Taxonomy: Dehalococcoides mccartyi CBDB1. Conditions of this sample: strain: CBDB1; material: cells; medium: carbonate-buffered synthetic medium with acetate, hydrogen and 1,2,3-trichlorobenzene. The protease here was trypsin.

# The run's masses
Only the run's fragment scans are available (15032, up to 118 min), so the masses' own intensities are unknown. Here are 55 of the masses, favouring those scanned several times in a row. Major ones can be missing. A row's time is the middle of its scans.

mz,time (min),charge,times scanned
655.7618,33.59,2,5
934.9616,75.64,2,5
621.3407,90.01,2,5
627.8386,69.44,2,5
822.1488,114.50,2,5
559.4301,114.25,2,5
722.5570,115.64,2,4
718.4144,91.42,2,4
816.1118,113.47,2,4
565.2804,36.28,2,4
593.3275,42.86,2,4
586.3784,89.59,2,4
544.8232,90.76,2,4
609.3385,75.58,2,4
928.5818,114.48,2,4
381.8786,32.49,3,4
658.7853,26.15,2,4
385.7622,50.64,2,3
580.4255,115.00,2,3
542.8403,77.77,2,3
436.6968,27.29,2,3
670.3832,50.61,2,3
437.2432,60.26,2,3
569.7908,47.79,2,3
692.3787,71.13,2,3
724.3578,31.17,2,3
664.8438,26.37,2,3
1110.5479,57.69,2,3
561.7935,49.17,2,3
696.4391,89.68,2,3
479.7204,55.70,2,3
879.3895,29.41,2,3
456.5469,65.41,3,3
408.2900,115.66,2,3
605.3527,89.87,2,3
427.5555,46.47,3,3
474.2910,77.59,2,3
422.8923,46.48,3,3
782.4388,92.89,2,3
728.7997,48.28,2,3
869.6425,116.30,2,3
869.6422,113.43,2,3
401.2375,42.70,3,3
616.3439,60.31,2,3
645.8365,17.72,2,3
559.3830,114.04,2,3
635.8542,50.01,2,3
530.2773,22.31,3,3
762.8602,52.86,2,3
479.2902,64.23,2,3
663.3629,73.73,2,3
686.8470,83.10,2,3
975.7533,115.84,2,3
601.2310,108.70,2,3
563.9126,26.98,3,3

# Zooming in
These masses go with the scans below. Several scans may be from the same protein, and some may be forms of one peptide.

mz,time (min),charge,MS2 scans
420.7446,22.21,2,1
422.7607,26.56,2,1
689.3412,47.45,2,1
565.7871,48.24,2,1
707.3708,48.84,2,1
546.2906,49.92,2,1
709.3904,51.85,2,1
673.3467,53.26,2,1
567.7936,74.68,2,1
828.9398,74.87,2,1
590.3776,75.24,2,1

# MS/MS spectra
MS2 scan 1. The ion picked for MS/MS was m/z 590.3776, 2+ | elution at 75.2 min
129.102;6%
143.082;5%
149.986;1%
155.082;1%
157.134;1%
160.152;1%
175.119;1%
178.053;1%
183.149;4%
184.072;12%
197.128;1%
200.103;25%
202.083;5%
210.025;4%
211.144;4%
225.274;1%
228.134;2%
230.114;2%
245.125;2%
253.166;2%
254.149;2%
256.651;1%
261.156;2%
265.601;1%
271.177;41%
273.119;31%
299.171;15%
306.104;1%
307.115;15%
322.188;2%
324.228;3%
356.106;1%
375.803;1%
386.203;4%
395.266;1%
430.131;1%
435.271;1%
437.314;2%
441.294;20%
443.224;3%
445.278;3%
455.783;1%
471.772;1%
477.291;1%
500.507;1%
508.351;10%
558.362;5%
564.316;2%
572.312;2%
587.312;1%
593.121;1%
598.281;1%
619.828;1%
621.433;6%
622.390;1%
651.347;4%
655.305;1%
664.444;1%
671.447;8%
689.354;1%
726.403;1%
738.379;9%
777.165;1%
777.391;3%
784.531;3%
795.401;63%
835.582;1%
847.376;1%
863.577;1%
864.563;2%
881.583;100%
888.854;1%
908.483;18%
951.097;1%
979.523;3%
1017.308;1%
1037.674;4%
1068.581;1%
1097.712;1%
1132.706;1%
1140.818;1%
Peptide call: AAGVPIILAINK 99%
Source protein: Translation initiation factor IF-2 (infB, Q3ZXU3)
Fragment assignments: 129.102 is y1-H2O | 143.082 is b2 | 200.103 is b3 | 228.134 is AGV internal | 254.149 is GVP internal | 261.156 is y2 | 271.177 is a4 | 299.171 is b4 | 324.228 is PII internal | 437.314 is PIIL internal | 441.294 is y8²⁺ | 445.278 is y4 | 508.351 is PIILA internal | 558.362 is y5 | 621.433 is PIILAI internal | 622.390 is b7 | 671.447 is y6 | 784.531 is y7 | 864.563 is y8-NH3 | 881.583 is y8 | 1037.674 is y10

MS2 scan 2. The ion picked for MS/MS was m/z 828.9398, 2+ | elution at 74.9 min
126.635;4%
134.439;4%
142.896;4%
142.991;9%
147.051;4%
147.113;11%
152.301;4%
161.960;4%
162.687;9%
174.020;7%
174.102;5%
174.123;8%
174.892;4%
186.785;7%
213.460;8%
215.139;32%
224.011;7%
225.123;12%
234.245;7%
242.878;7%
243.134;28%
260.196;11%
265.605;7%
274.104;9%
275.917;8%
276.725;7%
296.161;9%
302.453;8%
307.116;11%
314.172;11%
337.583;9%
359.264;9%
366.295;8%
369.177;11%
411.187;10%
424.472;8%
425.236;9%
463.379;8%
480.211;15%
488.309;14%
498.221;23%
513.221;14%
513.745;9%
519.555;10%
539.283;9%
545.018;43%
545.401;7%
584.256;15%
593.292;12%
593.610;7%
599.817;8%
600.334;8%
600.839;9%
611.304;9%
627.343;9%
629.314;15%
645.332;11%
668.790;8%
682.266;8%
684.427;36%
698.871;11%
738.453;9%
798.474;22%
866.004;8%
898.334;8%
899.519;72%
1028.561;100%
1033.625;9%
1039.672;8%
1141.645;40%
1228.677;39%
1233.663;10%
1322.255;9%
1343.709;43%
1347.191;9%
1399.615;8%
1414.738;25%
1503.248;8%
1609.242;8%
Peptide call: ELADSLETNPVEVIK 99%
Source protein: Translation initiation factor IF-2 (infB, Q3ZXU3)
Fragment assignments: 147.113 is y1 | 215.139 is a2 | 225.123 is b2-H2O | 243.134 is b2 | 260.196 is y2 | 274.104 is ADS internal | 296.161 is b3-H2O | 314.172 is b3 | 359.264 is y3 | 411.187 is b4-H2O | 425.236 is PVEV internal | 488.309 is y4 | 498.221 is b5-H2O | 611.304 is b6-H2O | 629.314 is b6 | 684.427 is y6 | 698.871 is y13-H2O²⁺ | 798.474 is y7 | 899.519 is y8 | 1028.561 is y9 | 1141.645 is y10 | 1228.677 is y11 | 1343.709 is y12 | 1414.738 is y13

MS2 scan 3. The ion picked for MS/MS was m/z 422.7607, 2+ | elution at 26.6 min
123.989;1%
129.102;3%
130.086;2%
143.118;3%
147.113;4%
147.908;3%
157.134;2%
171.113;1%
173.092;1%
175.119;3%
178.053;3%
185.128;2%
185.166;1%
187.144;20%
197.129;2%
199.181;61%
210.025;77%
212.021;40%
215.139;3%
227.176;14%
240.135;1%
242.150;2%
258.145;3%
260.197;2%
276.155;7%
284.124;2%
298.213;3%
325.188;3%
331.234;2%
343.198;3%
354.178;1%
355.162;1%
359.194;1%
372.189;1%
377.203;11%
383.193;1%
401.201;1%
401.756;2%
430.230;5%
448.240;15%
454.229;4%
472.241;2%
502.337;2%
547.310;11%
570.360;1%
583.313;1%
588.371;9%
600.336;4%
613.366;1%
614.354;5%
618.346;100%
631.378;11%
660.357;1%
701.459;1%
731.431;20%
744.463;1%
Peptide call: IIAVATEK 99%
Source protein: Translation initiation factor IF-2 (infB, Q3ZXU3)
Fragment assignments: 129.102 is y1-H2O | 130.086 is y1-NH3 | 143.118 is AV-CO internal | 147.113 is y1 | 157.134 is IA-CO internal | 171.113 is AV internal | 173.092 is AT internal | 185.128 is IA internal | 199.181 is a2 | 227.176 is b2 | 242.150 is AVA internal | 258.145 is y2-H2O | 276.155 is y2 | 298.213 is b3 | 343.198 is AVAT internal | 359.194 is y3-H2O | 377.203 is y3 | 401.201 is VATE internal | 430.230 is y4-H2O | 448.240 is y4 | 547.310 is y5 | 600.336 is y6-H2O | 618.346 is y6 | 731.431 is y7

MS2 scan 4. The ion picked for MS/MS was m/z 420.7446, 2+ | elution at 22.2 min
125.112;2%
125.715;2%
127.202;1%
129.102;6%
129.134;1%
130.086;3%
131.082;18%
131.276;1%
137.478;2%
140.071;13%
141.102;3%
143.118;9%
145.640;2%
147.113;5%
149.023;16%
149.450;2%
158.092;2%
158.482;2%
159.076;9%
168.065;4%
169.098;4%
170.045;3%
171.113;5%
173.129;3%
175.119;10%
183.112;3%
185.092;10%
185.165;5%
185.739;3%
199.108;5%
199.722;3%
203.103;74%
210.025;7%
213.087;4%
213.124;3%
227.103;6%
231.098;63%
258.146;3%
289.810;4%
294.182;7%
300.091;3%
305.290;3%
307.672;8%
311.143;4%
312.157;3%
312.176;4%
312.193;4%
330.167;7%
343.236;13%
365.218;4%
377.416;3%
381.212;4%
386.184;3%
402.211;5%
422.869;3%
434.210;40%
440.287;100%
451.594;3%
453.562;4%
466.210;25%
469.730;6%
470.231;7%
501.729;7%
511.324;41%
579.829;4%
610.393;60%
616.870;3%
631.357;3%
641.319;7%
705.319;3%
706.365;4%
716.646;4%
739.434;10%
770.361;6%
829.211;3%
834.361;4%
Peptide call: TEVAPPVK 99%
Source protein: Translation initiation factor IF-2 (infB, Q3ZXU3)
Fragment assignments: 129.102 is y1-H2O | 130.086 is y1-NH3 | 141.102 is AP-CO internal | 143.118 is VA-CO internal | 147.113 is y1 | 169.098 is AP internal | 171.113 is VA internal | 203.103 is a2 | 213.087 is b2-H2O | 231.098 is b2 | 294.182 is PPV internal | 312.157 is b3-H2O | 330.167 is b3 | 343.236 is y3 | 365.218 is VAPP internal | 440.287 is y4 | 511.324 is y5 | 610.393 is y6 | 739.434 is y7

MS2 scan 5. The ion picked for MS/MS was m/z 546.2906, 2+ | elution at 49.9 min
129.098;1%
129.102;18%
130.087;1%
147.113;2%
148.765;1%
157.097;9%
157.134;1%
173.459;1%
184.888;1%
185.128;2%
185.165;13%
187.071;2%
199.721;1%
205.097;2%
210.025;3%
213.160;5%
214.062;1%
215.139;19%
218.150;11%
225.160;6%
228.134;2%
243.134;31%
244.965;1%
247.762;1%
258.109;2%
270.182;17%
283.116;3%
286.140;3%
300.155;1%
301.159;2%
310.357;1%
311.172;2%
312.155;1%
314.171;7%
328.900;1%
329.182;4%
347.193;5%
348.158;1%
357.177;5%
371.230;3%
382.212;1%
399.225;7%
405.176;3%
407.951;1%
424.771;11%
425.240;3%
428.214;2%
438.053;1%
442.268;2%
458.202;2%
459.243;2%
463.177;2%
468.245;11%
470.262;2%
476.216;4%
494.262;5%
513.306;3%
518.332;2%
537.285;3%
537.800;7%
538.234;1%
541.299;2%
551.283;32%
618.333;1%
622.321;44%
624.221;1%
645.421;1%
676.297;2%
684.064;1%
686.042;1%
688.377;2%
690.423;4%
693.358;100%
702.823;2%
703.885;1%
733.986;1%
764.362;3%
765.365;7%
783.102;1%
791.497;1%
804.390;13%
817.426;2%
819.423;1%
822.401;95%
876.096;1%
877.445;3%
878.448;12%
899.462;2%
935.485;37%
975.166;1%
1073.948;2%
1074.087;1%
Peptide call: GVIEAAGFEAK 99%
Source protein: Translation initiation factor IF-2 (infB, Q3ZXU3)
Fragment assignments: 129.102 is a2 | 130.087 is y1-NH3 | 147.113 is y1 | 157.097 is b2 | 185.165 is VI-CO internal | 205.097 is GF internal | 213.160 is VI internal | 215.139 is IE-CO internal | 218.150 is y2 | 243.134 is IE internal | 270.182 is b3 | 314.171 is IEA internal | 329.182 is y3-H2O | 347.193 is y3 | 348.158 is FEA internal | 371.230 is a4 | 399.225 is b4 | 405.176 is AGFE internal | 442.268 is a5 | 459.243 is y9-H2O²⁺ | 468.245 is y9²⁺ | 470.262 is b5 | 494.262 is y4 | 513.306 is a6 | 537.285 is precursor-H2O²⁺ | 541.299 is b6 | 551.283 is y5 | 622.321 is y6 | 693.358 is y7 | 804.390 is y8-H2O | 822.401 is y8 | 935.485 is y9

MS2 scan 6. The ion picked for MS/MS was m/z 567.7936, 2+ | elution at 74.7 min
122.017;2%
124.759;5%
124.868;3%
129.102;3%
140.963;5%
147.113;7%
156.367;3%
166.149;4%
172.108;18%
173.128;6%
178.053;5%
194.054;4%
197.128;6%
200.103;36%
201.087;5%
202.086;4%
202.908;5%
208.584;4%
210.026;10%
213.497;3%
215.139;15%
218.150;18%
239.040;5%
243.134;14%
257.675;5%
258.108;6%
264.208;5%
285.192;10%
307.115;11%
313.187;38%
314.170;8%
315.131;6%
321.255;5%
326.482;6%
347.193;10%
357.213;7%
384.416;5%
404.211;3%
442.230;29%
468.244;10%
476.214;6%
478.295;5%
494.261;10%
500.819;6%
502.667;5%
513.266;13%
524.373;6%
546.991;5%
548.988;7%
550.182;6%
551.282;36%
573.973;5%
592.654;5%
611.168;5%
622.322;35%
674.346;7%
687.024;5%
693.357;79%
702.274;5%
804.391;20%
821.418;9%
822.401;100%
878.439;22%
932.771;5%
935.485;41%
Against scan 5, this peptide measures about 43.01 Da heavier. The peaks in common include that scan's y3, y4, y5, y6, y7, y8, y9 and y9²⁺. Moved by the same mass: scan 5's b2 to 200.103, b3 to 313.187, b4 to 442.230, b5 to 513.266.
Peptide call: [Carbamyl]-GVIEAAGFEAK 90%
Source protein: Translation initiation factor IF-2 (infB, Q3ZXU3)
Fragment assignments: 129.102 is y1-H2O | 147.113 is y1 | 172.108 is a2 | 200.103 is b2 | 201.087 is EA internal | 215.139 is IE-CO internal | 218.150 is y2 | 243.134 is IE internal | 285.192 is a3 | 313.187 is b3 | 314.170 is IEA internal | 347.193 is y3 | 442.230 is b4 | 468.244 is y9²⁺ | 494.261 is y4 | 513.266 is b5 | 551.282 is y5 | 622.322 is y6 | 693.357 is y7 | 804.391 is y8-H2O | 822.401 is y8 | 935.485 is y9

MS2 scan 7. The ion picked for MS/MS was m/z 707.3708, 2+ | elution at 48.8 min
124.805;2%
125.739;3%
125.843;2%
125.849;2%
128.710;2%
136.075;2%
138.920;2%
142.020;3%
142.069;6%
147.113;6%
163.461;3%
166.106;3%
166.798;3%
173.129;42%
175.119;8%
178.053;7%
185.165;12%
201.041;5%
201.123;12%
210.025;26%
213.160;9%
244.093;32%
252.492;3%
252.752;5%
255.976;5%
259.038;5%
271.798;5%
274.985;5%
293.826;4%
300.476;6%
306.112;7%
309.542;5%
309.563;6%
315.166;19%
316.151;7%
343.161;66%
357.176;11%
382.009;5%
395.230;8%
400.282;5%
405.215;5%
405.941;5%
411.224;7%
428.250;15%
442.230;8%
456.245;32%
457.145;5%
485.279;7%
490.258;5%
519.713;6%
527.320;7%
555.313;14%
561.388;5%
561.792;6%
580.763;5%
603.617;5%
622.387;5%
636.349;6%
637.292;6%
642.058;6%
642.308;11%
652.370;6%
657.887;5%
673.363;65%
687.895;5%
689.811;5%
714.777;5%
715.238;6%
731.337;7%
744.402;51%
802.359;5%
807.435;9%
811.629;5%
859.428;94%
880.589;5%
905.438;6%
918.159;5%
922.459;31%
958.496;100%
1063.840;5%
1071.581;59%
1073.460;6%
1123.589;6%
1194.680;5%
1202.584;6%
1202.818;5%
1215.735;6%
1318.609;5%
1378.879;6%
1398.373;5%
Peptide call: GGEVIVDAPSNSLR 99%
Source protein: Translation initiation factor IF-2 (infB, Q3ZXU3)
Fragment assignments: 173.129 is SL-CO internal | 175.119 is y1 | 185.165 is VI-CO internal | 201.123 is SL internal | 213.160 is VI internal | 244.093 is b3 | 315.166 is a4 | 343.161 is b4 | 428.250 is a5 | 456.245 is b5 | 527.320 is a6 | 555.313 is b6 | 673.363 is y6 | 744.402 is y7 | 859.428 is y8 | 958.496 is y9 | 1071.581 is y10

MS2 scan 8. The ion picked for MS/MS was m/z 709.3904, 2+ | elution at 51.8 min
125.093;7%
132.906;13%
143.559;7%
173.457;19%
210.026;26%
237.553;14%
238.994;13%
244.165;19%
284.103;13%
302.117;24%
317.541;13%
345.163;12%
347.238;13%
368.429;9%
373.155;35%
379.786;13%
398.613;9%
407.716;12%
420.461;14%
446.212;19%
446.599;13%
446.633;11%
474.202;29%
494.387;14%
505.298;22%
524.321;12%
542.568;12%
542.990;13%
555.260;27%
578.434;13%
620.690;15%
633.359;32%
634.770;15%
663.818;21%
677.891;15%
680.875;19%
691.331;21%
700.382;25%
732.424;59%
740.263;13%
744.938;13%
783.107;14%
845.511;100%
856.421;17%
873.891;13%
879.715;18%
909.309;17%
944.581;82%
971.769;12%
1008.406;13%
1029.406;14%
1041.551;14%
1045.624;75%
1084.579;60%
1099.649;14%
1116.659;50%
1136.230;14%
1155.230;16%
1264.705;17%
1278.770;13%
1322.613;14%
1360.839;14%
Peptide call: GPM[Oxidation]ATVLVQSGTLK 99%
Source protein: Translation initiation factor IF-2 (infB, Q3ZXU3)
Fragment assignments: 284.103 is b3-H2O | 302.117 is b3 | 373.155 is b4 | 474.202 is b5 | 505.298 is y5 | 555.260 is b6-H2O | 633.359 is y6 | 680.875 is y13²⁺ | 700.382 is precursor-H2O²⁺ | 732.424 is y7 | 845.511 is y8 | 944.581 is y9 | 1045.624 is y10 | 1116.659 is y11

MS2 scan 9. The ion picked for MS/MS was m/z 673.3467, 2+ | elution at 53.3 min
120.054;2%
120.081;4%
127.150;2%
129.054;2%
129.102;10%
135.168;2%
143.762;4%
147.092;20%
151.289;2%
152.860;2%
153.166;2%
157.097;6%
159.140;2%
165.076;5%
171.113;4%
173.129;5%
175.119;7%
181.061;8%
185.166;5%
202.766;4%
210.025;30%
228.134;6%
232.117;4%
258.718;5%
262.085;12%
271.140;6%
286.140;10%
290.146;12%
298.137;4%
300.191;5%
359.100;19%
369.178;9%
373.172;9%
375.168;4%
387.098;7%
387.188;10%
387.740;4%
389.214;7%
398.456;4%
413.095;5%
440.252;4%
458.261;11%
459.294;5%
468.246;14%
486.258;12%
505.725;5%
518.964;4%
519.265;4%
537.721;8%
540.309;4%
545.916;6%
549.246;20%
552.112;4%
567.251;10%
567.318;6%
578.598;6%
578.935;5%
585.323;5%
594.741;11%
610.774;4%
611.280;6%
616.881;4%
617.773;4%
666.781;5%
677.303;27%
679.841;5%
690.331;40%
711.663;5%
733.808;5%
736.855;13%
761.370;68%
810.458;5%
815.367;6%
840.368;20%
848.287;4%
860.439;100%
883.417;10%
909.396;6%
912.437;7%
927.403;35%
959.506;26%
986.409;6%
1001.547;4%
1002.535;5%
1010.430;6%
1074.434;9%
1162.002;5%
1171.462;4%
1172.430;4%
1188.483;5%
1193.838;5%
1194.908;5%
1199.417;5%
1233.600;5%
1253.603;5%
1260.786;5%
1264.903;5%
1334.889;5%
Peptide call: LGDTVVAGNTWGR 99%
Source protein: Translation initiation factor IF-2 (infB, Q3ZXU3)
Fragment assignments: 171.113 is b2 | 175.119 is y1 | 228.134 is VAG internal | 286.140 is b3 | 300.191 is TVV internal | 369.178 is b4-H2O | 373.172 is GDTV internal | 387.188 is b4 | 458.261 is a5 | 468.246 is b5-H2O | 486.258 is b5 | 519.265 is y4 | 567.318 is b6-H2O | 585.323 is b6 | 690.331 is y6 | 761.370 is y7 | 860.439 is y8 | 959.506 is y9

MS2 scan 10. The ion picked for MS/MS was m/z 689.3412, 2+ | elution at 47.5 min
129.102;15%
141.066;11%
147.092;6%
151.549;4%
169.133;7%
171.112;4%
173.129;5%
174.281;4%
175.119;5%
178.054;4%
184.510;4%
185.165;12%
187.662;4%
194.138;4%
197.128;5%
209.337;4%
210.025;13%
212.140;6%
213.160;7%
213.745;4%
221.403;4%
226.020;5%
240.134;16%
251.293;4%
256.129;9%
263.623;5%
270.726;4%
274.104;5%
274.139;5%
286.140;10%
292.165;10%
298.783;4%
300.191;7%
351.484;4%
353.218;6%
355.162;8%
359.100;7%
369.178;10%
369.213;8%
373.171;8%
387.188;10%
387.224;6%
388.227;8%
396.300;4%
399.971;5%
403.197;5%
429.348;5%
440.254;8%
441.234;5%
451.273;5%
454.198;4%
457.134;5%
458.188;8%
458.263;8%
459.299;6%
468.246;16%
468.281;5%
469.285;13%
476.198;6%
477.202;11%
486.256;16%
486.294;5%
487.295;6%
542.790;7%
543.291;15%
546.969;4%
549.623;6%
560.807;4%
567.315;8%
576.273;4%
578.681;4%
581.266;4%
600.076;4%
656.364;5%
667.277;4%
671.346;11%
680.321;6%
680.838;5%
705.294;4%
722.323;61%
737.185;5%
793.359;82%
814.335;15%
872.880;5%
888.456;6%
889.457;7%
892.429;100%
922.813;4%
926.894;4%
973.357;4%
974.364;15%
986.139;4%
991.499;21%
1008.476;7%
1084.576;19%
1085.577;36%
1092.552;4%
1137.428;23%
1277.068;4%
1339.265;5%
Compared with scan 9, this peptide measures about 31.99 Da heavier. The peaks in common include scan 9's b2, b3, b4, b5 and y1. Shifted by that mass: that scan's y6 to 722.323, y7 to 793.359, y8 to 892.429, y9 to 991.499.
Peptide call: LGDTVVAGNTW[Dioxidation]GR 85% or other 15%
Source protein: Translation initiation factor IF-2 (infB, Q3ZXU3)
Fragment assignments: 171.112 is b2 | 175.119 is y1 | 274.104 is GDT internal | 286.140 is b3 | 300.191 is TVV internal | 369.178 is b4-H2O | 373.171 is GDTV internal | 387.188 is b4 | 458.263 is a5 | 468.246 is b5-H2O | 486.256 is b5 | 567.315 is b6-H2O | 656.364 is b7 | 705.294 is y6-NH3 | 722.323 is y6 | 793.359 is y7 | 892.429 is y8 | 991.499 is y9 | 1092.552 is y10

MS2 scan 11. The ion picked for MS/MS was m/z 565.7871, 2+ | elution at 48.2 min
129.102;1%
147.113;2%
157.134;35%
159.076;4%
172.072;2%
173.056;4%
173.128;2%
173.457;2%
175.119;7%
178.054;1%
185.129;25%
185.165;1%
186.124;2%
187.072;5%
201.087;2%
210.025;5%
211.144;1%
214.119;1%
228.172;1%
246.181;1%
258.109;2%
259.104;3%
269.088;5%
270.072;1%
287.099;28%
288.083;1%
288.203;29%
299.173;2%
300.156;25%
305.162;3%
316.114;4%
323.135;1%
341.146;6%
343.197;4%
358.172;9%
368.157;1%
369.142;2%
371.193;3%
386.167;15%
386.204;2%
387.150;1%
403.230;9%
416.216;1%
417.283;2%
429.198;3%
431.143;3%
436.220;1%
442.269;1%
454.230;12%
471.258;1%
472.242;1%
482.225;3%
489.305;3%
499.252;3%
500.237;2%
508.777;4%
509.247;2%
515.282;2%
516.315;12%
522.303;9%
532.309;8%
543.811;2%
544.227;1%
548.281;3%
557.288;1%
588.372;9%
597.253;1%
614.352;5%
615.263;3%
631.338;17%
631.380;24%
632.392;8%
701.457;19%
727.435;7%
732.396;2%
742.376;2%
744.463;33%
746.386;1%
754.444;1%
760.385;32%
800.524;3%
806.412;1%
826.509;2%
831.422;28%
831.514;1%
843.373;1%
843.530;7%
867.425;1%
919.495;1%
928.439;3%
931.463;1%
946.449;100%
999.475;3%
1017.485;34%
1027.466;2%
Peptide call: LADAEDIDIR 99%
Source protein: Translation initiation factor IF-2 (infB, Q3ZXU3)
Fragment assignments: 157.134 is a2 | 159.076 is AD-CO internal | 175.119 is y1 | 185.129 is b2 | 187.072 is AD internal | 201.087 is AE internal | 258.109 is ADA internal | 288.203 is y2 | 300.156 is b3 | 316.114 is DAE internal | 343.197 is a4 | 371.193 is b4 | 386.204 is y3-NH3 | 387.150 is ADAE internal | 403.230 is y3 | 416.216 is y7²⁺ | 429.198 is AEDI internal | 431.143 is DAED internal | 472.242 is a5 | 482.225 is b5-H2O | 500.237 is b5 | 509.247 is y9²⁺ | 516.315 is y4 | 597.253 is b6-H2O | 615.263 is b6 | 631.338 is y5 | 742.376 is y6-H2O | 760.385 is y6 | 831.422 is y7 | 843.373 is b8 | 928.439 is y8-H2O | 946.449 is y8 | 999.475 is y9-H2O | 1017.485 is y9

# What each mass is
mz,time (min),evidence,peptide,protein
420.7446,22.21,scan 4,TEVAPPVK,infB
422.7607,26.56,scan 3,IIAVATEK,infB
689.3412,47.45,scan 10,LGDTVVAGNTW[Dioxidation]GR,infB
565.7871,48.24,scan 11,LADAEDIDIR,infB
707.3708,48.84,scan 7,GGEVIVDAPSNSLR,infB
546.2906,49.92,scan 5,GVIEAAGFEAK,infB
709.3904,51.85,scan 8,GPM[Oxidation]ATVLVQSGTLK,infB
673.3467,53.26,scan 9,LGDTVVAGNTWGR,infB
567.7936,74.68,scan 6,[Carbamyl]-GVIEAAGFEAK,infB
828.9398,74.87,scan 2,ELADSLETNPVEVIK,infB
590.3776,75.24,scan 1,AAGVPIILAINK,infB

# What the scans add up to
- Scans 1, 2, 3, 4, 5, 6, 7, 8, 9, 10 and 11: 9 peptides of Translation initiation factor IF-2 (infB, Q3ZXU3). These scans cover residues 12-19, 31-45, 67-77, 200-211, 291-317, 353-360, 464-473 and 540-553 of its 593 residues.